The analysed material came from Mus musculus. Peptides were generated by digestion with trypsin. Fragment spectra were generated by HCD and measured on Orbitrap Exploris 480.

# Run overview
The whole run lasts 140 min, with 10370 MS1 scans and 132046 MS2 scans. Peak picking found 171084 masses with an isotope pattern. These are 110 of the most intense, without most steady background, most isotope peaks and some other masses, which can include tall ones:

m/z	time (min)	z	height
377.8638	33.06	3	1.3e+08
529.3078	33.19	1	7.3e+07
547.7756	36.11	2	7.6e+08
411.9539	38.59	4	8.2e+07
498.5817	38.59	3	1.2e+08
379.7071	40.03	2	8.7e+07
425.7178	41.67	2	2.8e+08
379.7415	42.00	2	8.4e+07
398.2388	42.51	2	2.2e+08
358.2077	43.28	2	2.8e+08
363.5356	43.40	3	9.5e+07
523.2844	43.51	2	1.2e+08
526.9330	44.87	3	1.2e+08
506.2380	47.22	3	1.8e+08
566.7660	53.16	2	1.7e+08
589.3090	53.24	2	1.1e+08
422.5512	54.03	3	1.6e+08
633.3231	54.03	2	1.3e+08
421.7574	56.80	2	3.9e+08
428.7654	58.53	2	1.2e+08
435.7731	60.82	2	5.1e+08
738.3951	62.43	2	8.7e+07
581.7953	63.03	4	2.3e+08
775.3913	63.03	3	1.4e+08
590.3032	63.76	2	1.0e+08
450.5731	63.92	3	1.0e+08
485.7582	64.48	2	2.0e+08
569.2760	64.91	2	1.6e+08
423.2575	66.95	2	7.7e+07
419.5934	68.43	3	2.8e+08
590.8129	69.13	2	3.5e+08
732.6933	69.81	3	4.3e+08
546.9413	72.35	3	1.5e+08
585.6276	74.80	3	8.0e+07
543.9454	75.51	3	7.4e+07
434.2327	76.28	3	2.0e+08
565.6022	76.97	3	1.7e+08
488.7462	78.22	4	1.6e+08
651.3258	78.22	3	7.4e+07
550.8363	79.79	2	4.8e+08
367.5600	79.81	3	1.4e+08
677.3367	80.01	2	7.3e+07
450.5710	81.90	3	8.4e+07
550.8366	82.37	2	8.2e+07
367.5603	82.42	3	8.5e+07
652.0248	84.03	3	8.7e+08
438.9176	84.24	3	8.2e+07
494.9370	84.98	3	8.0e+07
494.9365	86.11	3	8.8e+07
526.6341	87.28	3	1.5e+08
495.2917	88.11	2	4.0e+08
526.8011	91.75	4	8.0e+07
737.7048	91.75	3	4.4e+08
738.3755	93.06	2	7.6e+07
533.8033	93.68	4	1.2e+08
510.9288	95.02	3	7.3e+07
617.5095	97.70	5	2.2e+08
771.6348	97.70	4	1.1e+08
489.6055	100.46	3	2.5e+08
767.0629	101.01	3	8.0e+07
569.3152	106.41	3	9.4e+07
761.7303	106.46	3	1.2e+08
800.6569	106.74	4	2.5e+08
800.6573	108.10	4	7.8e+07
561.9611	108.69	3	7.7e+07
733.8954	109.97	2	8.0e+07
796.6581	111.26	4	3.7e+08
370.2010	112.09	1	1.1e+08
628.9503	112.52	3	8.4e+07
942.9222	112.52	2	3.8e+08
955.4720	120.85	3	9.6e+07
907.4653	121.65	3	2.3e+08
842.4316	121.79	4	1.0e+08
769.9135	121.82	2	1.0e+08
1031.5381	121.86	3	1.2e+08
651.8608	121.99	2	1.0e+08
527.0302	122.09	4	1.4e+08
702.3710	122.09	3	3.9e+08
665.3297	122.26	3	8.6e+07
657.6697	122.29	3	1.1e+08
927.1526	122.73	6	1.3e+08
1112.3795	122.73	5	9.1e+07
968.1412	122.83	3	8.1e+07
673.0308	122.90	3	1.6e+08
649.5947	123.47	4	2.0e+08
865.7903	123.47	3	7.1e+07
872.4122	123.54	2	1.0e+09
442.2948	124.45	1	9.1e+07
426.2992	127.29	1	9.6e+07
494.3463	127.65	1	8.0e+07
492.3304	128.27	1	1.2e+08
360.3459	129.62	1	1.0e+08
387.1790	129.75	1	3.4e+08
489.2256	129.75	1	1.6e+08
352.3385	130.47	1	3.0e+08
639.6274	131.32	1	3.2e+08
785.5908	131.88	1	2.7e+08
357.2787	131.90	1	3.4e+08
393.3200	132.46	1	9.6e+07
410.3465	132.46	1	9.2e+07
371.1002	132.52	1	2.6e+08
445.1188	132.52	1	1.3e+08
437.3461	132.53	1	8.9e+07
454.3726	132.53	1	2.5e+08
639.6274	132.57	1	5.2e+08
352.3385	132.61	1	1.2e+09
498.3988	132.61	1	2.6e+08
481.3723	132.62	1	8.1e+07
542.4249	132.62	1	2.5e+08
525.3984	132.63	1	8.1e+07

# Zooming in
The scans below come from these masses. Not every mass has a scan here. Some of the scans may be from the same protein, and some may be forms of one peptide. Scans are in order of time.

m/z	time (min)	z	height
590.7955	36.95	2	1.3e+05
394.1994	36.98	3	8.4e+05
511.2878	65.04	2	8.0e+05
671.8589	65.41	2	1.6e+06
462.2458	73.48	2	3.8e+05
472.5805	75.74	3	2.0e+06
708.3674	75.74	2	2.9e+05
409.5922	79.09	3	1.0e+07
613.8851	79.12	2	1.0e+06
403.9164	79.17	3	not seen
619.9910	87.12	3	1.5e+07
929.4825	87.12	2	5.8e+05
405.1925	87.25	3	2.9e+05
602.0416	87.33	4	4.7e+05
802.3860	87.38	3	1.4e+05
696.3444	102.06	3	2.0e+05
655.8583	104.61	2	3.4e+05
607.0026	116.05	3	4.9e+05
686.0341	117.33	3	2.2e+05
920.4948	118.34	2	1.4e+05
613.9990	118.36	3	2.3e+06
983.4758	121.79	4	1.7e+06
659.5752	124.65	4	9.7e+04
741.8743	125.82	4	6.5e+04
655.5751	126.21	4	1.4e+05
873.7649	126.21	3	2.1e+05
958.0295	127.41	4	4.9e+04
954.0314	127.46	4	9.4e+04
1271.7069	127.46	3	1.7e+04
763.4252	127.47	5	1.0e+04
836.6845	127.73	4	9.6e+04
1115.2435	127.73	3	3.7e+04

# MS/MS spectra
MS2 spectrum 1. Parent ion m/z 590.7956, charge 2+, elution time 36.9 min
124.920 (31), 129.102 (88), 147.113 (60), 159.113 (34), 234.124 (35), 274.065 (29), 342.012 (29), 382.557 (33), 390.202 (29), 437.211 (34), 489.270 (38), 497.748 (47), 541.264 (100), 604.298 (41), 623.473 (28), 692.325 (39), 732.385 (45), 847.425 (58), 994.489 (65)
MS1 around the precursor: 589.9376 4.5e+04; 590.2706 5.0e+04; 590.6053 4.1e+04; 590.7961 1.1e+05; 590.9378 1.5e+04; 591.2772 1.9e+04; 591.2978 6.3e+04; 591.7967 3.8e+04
Match: VSFDKDVNEK (confident, 99%)
Assigned peaks: 129.10 = y1-H2O | 147.11 = y1 | 159.11 = a2 | 390.20 = y3 | 489.27 = y4 | 497.75 = y8++ | 541.26 = y9++ | 604.30 = y5 | 692.33 = b6 | 732.39 = y6 | 847.43 = y7 | 994.49 = y8

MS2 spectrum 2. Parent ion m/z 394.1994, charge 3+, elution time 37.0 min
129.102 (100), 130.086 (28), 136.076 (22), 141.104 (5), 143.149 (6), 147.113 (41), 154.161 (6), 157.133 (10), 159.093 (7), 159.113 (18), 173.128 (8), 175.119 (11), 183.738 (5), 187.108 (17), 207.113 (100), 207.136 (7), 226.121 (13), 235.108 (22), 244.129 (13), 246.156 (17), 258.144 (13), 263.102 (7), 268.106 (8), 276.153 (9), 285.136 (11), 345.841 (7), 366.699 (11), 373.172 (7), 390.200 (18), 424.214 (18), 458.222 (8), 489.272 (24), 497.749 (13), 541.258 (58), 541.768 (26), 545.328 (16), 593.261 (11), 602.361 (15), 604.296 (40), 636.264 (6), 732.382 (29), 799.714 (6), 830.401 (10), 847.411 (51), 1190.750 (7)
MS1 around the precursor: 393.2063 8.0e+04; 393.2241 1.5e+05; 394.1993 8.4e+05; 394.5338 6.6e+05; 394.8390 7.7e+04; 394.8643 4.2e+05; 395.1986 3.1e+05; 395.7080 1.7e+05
Same neutral mass as scan 1, in a different charge state and at about the same time. Recurring here: scan 1's y1, y3, y4, y5, y6, y7, y8++ and y9++.
Match: VSFDKDVNEK (confident, 99%)
Assigned peaks: 129.10 = y1-H2O | 130.09 = y1-NH3 | 147.11 = y1 | 159.11 = a2 | 187.11 = b2 | 207.11 = int SF-CO | 235.11 = int SF | 244.13 = int DK | 258.14 = y2-H2O | 263.10 = int FD | 276.15 = y2 | 366.70 = y6++ | 373.17 = y3-NH3 | 390.20 = y3 | 424.21 = y7++ | 458.22 = int DKDV | 489.27 = y4 | 497.75 = y8++ | 541.26 = y9++ | 604.30 = y5 | 732.38 = y6 | 830.40 = y7-NH3 | 847.41 = y7

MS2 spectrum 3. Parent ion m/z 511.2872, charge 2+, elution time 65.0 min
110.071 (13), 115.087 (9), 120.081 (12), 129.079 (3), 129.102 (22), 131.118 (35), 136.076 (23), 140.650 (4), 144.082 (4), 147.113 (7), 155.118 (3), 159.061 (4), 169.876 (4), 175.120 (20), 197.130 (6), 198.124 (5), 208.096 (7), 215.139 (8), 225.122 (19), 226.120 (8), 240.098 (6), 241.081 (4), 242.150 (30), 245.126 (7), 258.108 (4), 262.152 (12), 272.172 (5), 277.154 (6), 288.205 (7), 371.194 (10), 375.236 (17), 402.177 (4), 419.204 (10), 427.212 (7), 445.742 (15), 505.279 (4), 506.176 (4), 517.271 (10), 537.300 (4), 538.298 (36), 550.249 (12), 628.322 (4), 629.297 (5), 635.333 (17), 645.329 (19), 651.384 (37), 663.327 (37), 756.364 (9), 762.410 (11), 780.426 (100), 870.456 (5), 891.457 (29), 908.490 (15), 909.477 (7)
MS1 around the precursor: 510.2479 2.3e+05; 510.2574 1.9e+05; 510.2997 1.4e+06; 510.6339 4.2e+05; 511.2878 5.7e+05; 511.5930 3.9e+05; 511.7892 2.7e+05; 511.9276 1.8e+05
Match: LQELYISR (confident, 99%)
Assigned peaks: 136.08 = imm(Y) | 175.12 = y1 | 225.12 = b2-NH3 | 240.10 = int QE-H2O | 242.15 = b2 | 245.13 = y2-NH3 | 258.11 = int QE | 262.15 = y2 | 277.15 = int LY | 371.19 = b3 | 375.24 = y3 | 445.74 = y7-H2O++ | 538.30 = y4 | 651.38 = y5 | 762.41 = y6-H2O | 780.43 = y6 | 891.46 = y7-NH3 | 908.49 = y7
Probably mixed in: FRDMLPQQNIDR (3+, m/z 511.59): 419.20 = b3 | 517.27 = y4 | 550.25 = b4 | 645.33 = y5 | 663.33 = b5

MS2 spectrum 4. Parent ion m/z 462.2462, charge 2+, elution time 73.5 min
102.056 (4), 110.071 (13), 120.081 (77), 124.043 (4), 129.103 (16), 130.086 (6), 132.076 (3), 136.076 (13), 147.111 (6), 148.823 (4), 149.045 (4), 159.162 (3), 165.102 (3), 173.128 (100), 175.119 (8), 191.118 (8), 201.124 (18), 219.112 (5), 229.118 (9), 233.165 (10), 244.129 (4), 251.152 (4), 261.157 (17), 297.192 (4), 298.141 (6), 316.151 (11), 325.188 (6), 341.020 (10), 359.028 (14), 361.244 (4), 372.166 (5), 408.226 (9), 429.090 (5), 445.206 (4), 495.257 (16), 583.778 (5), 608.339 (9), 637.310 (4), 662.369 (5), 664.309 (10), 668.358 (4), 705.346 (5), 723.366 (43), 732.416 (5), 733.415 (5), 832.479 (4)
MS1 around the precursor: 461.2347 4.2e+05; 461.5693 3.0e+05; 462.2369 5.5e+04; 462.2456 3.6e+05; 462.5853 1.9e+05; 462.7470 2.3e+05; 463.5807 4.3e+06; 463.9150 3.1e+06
Match: SLDLSFNK (confident, 99%)
Assigned peaks: 120.08 = imm(F) | 129.10 = y1-H2O | 130.09 = y1-NH3 | 147.11 = y1 | 173.13 = a2 | 201.12 = b2 | 229.12 = int LD | 244.13 = y2-NH3 | 261.16 = y2 | 298.14 = b3-H2O | 316.15 = b3 | 408.23 = y3 | 495.26 = y4 | 608.34 = y5 | 705.35 = y6-H2O | 723.37 = y6

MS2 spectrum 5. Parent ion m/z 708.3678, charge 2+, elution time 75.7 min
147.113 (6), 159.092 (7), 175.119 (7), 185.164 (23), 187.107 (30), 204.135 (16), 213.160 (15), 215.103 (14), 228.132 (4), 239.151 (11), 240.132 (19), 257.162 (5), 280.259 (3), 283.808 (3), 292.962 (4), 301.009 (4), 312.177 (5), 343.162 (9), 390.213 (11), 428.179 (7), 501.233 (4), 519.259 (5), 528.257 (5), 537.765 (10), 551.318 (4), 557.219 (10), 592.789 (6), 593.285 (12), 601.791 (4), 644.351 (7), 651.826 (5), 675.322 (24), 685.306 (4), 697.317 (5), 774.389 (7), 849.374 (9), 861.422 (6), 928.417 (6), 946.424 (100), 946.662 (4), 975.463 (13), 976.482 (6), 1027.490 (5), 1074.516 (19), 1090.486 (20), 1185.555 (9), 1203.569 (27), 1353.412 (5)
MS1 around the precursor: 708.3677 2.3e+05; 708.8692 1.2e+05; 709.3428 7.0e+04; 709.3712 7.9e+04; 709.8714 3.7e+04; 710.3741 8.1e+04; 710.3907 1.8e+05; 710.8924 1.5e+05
Match: IVLDNSVFSEHR (confident, 99%)
Assigned peaks: 175.12 = y1 | 185.16 = a2 | 213.16 = b2 | 312.18 = y2 | 343.16 = int LDN | 528.26 = y4 | 593.29 = y10-H2O++ | 651.83 = y11++ | 675.32 = y5 | 774.39 = y6 | 861.42 = y7 | 975.46 = y8 | 1090.49 = y9 | 1185.56 = y10-H2O | 1203.57 = y10

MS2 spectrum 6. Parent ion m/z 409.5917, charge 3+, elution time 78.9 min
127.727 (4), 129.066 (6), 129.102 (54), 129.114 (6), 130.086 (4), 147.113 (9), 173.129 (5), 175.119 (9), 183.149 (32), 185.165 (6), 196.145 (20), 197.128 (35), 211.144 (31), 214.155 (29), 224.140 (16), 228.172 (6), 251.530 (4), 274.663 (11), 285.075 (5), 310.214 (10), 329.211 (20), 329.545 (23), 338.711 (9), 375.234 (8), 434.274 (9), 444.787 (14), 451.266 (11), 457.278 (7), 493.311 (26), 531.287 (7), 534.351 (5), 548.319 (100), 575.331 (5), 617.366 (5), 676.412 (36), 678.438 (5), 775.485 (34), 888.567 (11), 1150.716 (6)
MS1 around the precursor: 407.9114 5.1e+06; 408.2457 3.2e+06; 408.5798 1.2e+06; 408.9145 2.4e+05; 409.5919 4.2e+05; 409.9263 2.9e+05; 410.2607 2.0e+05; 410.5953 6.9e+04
Match: QLPLVKPYLR (confident, 99%)
Assigned peaks: 129.11 = imm(R) | 175.12 = y1 | 183.15 = int LP-CO | 211.14 = int LP | 214.16 = a2 | 224.14 = b2-H2O | 228.17 = int VK | 274.66 = y4++ | 310.21 = int PLV | 329.21 = y8+++ | 329.55 = y8+++ M+1 | 338.71 = y5++ | 434.27 = b4-H2O | 444.79 = y7++ | 451.27 = y3 | 493.31 = y8++ | 548.32 = y4 | 676.41 = y5 | 775.49 = y6 | 888.57 = y7

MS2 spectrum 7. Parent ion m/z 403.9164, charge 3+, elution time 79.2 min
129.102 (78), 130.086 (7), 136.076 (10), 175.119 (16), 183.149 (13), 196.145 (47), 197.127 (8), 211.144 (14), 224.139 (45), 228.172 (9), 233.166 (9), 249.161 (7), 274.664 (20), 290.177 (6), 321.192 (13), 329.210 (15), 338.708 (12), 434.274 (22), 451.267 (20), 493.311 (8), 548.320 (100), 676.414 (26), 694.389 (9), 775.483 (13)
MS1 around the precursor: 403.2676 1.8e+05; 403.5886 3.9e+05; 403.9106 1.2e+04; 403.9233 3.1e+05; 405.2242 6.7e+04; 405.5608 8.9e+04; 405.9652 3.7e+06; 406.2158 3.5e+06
Compared with scan 6, the neutral mass is about 17.03 Da lighter. Recurring here: that scan's y3, y4, y4++, y5, y5++, y6, y8++ and y8+++.
Match: (-17.03)-QLPLVKPYLR (confident, 99%)
Assigned peaks: 136.08 = imm(Y) | 175.12 = y1 | 183.15 = int LP-CO | 197.13 = a2 | 211.14 = int LP | 228.17 = int VK | 274.66 = y4++ | 329.21 = y8+++ | 338.71 = y5++ | 451.27 = y3 | 493.31 = y8++ | 548.32 = y4 | 676.41 = y5 | 775.48 = y6

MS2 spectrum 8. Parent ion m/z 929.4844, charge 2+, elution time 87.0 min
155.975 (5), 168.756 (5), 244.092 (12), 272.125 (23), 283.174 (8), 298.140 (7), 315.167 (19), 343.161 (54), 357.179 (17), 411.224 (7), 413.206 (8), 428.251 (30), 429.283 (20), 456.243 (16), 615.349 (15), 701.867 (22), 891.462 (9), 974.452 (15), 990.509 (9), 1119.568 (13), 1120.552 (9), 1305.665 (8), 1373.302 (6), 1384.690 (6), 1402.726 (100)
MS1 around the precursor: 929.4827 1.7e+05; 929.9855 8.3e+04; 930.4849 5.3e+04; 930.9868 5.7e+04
Match: VGDAIPSVEVFEGEPGKK (confident, 99%)
Assigned peaks: 244.09 = int GDA | 272.13 = b3 | 283.17 = int PGK | 315.17 = a4 | 343.16 = b4 | 357.18 = int GDAI | 413.21 = int PSVE | 428.25 = a5 | 429.28 = y4 | 456.24 = b5 | 615.35 = y6 | 701.87 = y13++ | 891.46 = y8 | 1119.57 = y10 | 1305.67 = y12 | 1402.73 = y13

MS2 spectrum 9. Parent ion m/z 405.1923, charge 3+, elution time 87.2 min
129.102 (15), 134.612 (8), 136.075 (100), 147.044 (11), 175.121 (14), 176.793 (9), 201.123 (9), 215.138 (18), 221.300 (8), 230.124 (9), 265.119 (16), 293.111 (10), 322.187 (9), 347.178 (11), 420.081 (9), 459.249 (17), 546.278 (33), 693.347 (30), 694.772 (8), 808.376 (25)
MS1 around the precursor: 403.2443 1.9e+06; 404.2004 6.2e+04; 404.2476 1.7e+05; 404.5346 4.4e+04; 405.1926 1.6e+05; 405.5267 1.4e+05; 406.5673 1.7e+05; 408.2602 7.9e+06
Match: YELDFSHFR (confident, 99%)
Assigned peaks: 136.08 = imm(Y) | 175.12 = y1 | 230.12 = y3++ | 265.12 = a2 | 293.11 = b2 | 322.19 = y2 | 347.18 = y5++ | 459.25 = y3 | 546.28 = y4 | 693.35 = y5 | 808.38 = y6

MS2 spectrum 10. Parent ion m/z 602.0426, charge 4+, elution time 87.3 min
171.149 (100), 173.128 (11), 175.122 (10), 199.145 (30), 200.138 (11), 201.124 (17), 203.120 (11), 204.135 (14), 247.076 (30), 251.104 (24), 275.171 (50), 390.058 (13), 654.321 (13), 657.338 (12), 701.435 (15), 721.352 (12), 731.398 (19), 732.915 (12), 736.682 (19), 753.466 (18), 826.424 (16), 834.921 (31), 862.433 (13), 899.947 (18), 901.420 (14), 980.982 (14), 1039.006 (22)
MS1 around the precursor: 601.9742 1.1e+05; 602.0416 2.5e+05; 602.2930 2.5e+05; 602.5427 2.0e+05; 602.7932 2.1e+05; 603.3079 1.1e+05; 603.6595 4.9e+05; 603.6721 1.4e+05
Match: VVMDYENLEKANHMEVLDAGK (fairly confident, 90%)
Assigned peaks: 171.15 = a2 | 199.15 = b2 | 200.14 = int KA | 204.14 = y2 | 247.08 = int MD | 275.17 = y3 | 654.32 = y17+++ | 721.35 = y13++ | 731.40 = y7 | 826.42 = y15-NH3++ | 834.92 = y15++ | 862.43 = y8 | 980.98 = y17++

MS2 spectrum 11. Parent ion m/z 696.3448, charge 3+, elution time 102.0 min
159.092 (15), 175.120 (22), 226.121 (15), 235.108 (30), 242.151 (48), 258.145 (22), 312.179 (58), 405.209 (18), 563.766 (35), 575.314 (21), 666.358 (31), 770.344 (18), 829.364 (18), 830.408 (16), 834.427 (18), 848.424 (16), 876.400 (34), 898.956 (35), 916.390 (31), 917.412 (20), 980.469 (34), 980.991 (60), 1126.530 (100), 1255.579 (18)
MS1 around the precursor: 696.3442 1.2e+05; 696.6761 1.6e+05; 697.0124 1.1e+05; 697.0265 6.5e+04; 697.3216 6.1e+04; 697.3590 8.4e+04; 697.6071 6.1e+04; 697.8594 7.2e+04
Match: LQYAVSGLEPLSWSEDHR (confident, 99%)
Assigned peaks: 159.09 = imm(W) | 175.12 = y1 | 235.11 = int YA | 242.15 = b2 | 258.15 = int AVS | 312.18 = y2 | 405.21 = b3 | 563.77 = y9++ | 575.31 = b5 | 829.36 = y6 | 916.39 = y7 | 1126.53 = y9 | 1255.58 = y10

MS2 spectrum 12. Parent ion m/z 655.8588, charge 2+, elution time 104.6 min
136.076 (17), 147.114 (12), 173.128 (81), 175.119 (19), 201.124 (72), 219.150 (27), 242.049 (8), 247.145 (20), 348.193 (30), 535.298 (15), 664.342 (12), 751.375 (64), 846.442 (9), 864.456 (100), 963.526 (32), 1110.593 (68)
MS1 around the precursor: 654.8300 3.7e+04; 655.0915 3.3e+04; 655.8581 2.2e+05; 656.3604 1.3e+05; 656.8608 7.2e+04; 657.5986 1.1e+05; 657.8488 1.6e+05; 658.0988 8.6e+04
Match: TVFVLSENFVR (confident, 99%)
Assigned peaks: 173.13 = a2 | 175.12 = y1 | 201.12 = b2 | 219.15 = int VF-CO | 247.15 = int VF | 348.19 = b3 | 535.30 = y4 | 664.34 = y5 | 751.38 = y6 | 846.44 = y7-H2O | 864.46 = y7 | 963.53 = y8 | 1110.59 = y9

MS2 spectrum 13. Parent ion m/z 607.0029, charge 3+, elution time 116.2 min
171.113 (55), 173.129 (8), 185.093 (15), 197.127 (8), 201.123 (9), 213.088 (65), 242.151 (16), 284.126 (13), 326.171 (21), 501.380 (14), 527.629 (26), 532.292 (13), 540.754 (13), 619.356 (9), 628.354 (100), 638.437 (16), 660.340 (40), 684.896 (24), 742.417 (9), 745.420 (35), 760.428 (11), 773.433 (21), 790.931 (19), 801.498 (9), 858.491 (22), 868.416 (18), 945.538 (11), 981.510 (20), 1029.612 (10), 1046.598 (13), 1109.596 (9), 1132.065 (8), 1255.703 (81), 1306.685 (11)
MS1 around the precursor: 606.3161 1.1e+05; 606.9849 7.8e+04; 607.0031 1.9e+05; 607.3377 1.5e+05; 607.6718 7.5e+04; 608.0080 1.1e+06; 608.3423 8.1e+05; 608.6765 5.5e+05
Match: RIDFAGLTSLNELEIK (fairly confident, 90%)
Assigned peaks: 532.29 = b4 | 660.34 = b6 | 745.42 = y6 | 773.43 = b7 | 858.49 = y7 | 945.54 = y8 | 1046.60 = y9

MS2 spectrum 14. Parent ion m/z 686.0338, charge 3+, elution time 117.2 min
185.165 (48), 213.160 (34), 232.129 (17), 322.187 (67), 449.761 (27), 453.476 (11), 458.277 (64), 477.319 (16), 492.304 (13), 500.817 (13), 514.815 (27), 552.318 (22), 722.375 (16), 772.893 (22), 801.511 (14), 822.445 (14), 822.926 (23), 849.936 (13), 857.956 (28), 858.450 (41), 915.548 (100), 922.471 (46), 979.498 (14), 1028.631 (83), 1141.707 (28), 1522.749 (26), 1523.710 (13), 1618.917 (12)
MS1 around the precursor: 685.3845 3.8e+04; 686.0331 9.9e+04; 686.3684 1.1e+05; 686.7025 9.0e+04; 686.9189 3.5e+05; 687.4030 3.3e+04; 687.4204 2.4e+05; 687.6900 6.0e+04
Match: VLEAVTQTLTRYPFDFR (fairly confident, 90%)
Assigned peaks: 185.17 = a2 | 213.16 = b2 | 322.19 = y2 | 722.38 = y11++ | 772.89 = y12++ | 822.45 = y13++ | 857.96 = y14++ | 858.45 = y14++ M+1 | 922.47 = y15++

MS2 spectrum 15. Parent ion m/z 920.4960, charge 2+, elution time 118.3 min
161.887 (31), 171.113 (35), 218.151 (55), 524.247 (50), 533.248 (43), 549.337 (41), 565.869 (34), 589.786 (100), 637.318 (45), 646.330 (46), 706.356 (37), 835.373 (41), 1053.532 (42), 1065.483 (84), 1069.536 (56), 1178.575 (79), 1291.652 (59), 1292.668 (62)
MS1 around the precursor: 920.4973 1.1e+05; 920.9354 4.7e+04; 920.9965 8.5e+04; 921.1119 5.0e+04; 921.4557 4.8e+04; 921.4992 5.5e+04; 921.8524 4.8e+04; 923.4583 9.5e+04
Match: ARESYVETELIFALAK (fairly confident, 90%)
Assigned peaks: 218.15 = y2 | 524.25 = b9-H2O++ | 533.25 = b9++ | 549.34 = y5 | 589.79 = b10++ | 637.32 = b11-H2O++ | 646.33 = b11++ | 706.36 = b6 | 1065.48 = b9 | 1178.58 = b10 | 1291.65 = b11

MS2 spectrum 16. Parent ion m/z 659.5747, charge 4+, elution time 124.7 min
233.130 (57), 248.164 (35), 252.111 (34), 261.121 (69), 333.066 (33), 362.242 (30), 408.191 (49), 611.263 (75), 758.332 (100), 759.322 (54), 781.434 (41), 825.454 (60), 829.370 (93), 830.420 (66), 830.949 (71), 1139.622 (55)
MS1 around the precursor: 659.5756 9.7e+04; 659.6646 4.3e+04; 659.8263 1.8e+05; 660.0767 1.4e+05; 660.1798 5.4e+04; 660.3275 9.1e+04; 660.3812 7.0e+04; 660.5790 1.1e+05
Match: HNIMDFAM(+15.99)PYFIQVMKEYLTK (leaning, 80%) / HNIMDFAMPYFIQVM(+15.99)KEYLTK (doubtful, 10%)
Assigned peaks (first sequence): 248.16 = y2 | 252.11 = b2 | 408.19 = int PYF | 611.26 = b5 | 758.33 = b6 | 829.37 = b7 | 1139.62 = y9

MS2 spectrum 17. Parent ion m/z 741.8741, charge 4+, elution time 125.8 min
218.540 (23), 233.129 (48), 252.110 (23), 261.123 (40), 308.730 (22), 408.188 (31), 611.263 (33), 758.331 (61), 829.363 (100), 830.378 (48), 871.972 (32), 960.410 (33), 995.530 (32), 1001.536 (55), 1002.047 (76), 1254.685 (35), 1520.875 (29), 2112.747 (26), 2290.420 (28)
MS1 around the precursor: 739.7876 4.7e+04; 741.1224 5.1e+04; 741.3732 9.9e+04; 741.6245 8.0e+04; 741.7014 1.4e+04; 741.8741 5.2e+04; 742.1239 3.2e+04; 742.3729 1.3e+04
Match: HNIMDFAMPYFIQVMKEYLTKVDK with an M+3 precursor (fairly confident, 85%)
Assigned peaks: 233.13 = int PY-CO | 252.11 = b2 | 261.12 = int PY | 611.26 = b5 | 758.33 = b6 | 829.36 = b7 | 960.41 = b8 | 995.53 = y8 | 1001.54 = y16++ | 1254.69 = y10

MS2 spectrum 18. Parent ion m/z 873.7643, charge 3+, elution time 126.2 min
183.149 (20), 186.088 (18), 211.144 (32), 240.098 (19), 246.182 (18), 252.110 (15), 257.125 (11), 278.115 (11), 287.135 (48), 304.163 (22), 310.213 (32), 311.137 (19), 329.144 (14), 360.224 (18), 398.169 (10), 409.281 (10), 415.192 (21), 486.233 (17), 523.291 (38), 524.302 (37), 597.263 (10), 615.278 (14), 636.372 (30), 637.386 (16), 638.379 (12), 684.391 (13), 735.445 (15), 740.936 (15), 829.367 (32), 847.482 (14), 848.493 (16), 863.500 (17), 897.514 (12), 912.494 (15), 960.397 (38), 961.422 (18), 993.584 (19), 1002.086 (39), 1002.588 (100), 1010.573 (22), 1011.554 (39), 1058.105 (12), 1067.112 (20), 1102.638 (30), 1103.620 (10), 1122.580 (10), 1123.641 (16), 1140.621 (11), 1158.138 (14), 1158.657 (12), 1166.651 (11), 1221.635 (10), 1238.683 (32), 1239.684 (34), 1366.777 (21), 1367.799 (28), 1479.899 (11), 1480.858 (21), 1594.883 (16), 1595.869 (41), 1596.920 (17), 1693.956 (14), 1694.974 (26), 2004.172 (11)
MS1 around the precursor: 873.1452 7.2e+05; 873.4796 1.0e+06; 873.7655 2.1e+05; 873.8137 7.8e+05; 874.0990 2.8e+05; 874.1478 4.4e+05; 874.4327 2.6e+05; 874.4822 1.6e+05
Match: HNIMDFAMPYFIQVMKEYLTK (fairly confident, 90%)
Assigned peaks: 252.11 = b2 | 415.19 = b7++ | 524.30 = y4 | 829.37 = b7 | 912.49 = y7 | 960.40 = b8 | 1011.55 = y8 | 1122.58 = y9-NH3
Probably mixed in: TGQQAEPLVVDLKDLFQVIYNVK (3+, m/z 873.15): 246.18 = y2 | 287.14 = b3 | 360.22 = y3 | 486.23 = b5 | 523.29 = y4 | 615.28 = b6 | 636.37 = y5 | 735.45 = y6 | 863.50 = y7 | 1010.57 = y8 | 1238.68 = y10 | 1366.78 = y11 | 1594.88 = y13 | 1693.96 = y14

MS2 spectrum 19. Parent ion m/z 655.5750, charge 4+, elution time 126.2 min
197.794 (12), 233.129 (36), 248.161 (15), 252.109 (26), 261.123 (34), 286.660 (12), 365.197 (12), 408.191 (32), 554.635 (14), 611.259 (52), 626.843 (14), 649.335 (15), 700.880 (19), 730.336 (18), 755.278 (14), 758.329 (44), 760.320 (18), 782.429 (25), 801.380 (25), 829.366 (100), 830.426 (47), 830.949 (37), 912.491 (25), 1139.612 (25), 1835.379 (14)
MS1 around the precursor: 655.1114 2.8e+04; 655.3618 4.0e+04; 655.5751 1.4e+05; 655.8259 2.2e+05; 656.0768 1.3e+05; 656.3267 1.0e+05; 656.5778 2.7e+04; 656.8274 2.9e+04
Same neutral mass as scan 18, at another charge and at about the same time. Shared peaks include that scan's b2, b7 and y7.
Match: HNIMDFAMPYFIQVMKEYLTK (fairly confident, 90%)
Assigned peaks: 233.13 = int PY-CO | 248.16 = y2 | 252.11 = b2 | 261.12 = int PY | 365.20 = b3 | 408.19 = int PYF | 611.26 = b5 | 626.84 = y10++ | 649.34 = int PYFIQ | 730.34 = a6 | 758.33 = b6 | 829.37 = b7 | 912.49 = y7 | 1139.61 = y9

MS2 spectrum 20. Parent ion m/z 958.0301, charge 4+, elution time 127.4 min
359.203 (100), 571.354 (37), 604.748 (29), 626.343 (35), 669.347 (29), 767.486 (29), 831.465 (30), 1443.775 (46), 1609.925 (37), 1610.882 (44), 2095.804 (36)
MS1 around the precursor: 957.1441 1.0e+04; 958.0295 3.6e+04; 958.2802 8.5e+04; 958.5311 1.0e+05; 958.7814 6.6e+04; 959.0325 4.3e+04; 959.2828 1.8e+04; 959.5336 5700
Match: VANVELYYKAIQFYLEFKPLLLNDLLM(+15.99)VLSPR (tentative, 60%)
Assigned peaks: 359.20 = y3 | 571.35 = y5 | 626.34 = b6 | 831.47 = y7 | 1609.93 = y14

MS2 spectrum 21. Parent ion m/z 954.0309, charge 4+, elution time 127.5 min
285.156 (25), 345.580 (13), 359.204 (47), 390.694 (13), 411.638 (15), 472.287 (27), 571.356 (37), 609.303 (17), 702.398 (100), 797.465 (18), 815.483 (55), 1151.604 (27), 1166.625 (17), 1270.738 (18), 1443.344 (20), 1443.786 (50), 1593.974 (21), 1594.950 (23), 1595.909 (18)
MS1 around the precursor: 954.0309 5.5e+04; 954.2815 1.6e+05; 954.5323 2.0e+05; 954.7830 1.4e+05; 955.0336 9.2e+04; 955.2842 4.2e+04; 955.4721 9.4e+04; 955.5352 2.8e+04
Match: VANVELYYKAIQFYLEFKPLLLNDLLMVLSPR (fairly confident, 90%)
Assigned peaks: 285.16 = b3 | 359.20 = y3 | 472.29 = y4 | 571.36 = y5 | 702.40 = y6 | 797.47 = y14++ | 815.48 = y7 | 1151.60 = b10

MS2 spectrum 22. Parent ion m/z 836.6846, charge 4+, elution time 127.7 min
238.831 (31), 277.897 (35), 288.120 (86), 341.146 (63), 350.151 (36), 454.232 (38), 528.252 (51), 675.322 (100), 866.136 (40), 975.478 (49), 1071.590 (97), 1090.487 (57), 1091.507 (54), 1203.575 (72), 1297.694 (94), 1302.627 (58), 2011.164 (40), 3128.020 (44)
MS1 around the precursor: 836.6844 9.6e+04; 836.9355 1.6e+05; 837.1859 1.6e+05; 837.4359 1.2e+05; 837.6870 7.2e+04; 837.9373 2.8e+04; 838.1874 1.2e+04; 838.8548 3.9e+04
Compared with scan 5, this peptide measures about 1927.99 Da heavier. Recurring here: that scan's y4, y5 and y8.
Match: AFMTADLPNELIELLEKIVLDNSVFSEHR (fairly confident, 90%)
Assigned peaks: 288.12 = int TAD | 341.15 = int PNE | 350.15 = b3 | 454.23 = int LPNE | 528.25 = y4 | 675.32 = y5 | 975.48 = y8 | 1090.49 = b10 | 1203.58 = b11 | 1297.69 = y22++ | 1302.63 = y11

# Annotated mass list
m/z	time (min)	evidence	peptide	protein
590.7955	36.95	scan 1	VSFDKDVNEK	a variant or close relative of Stat1
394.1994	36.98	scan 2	VSFDKDVNEK	a variant or close relative of Stat1
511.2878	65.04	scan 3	LQELYISR	Tlr2
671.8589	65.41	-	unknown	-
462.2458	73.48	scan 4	SLDLSFNK	Tlr2
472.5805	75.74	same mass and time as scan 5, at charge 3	IVLDNSVFSEHR	Cltc
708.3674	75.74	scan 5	IVLDNSVFSEHR	Cltc
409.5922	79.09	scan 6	QLPLVKPYLR	Cltc
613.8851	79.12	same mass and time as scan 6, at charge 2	QLPLVKPYLR	Cltc
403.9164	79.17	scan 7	(-17.03)-QLPLVKPYLR	Cltc
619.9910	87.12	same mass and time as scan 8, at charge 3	VGDAIPSVEVFEGEPGKK	Prdx5
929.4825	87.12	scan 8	VGDAIPSVEVFEGEPGKK	Prdx5
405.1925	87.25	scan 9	YELDFSHFR	Tlr2
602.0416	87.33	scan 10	VVMDYENLEKANHMEVLDAGK	Pnp
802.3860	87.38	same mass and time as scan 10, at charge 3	VVMDYENLEKANHMEVLDAGK	Pnp
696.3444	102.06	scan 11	LQYAVSGLEPLSWSEDHR	Gtf3c4
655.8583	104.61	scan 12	TVFVLSENFVR	Tlr2
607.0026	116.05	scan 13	RIDFAGLTSLNELEIK	Tlr2
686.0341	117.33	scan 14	VLEAVTQTLTRYPFDFR	Entpd2
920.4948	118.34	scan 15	ARESYVETELIFALAK	Cltc
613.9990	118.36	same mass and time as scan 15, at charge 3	ARESYVETELIFALAK	Cltc
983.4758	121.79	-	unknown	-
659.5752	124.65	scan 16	HNIMDFAM(+15.99)PYFIQVMKEYLTK (site uncertain)	Cltc
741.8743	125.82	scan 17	HNIMDFAMPYFIQVMKEYLTKVDK with an M+3 precursor	Cltc
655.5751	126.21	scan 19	HNIMDFAMPYFIQVMKEYLTK	Cltc
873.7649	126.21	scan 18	HNIMDFAMPYFIQVMKEYLTK	Cltc
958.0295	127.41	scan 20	VANVELYYKAIQFYLEFKPLLLNDLLM(+15.99)VLSPR (uncertain)	Cltc, if the peptide is right
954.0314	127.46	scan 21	VANVELYYKAIQFYLEFKPLLLNDLLMVLSPR	Cltc
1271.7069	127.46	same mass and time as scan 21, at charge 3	VANVELYYKAIQFYLEFKPLLLNDLLMVLSPR	Cltc
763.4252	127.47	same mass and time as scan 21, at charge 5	VANVELYYKAIQFYLEFKPLLLNDLLMVLSPR	Cltc
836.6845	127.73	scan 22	AFMTADLPNELIELLEKIVLDNSVFSEHR	Cltc
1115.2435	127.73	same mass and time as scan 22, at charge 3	AFMTADLPNELIELLEKIVLDNSVFSEHR	Cltc

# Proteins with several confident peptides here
- Scans 3, 4, 9, 12 and 13: 5 peptides of Toll-like receptor 2 (Tlr2, Q9QUN7). These scans cover residues 56-63, 167-182, 479-486, 699-709 and 715-723 of its 784 residues.
- Scans 5, 6, 7, 15, 16, 17, 18, 19, 21 and 22: 7 peptides of Clathrin heavy chain 1 (Cltc, Q68FD5). These scans cover residues 994-1022, 1164-1179, 1398-1429, 1444-1453 and 1589-1612 of its 1675 residues. Scan 20 may belong here too.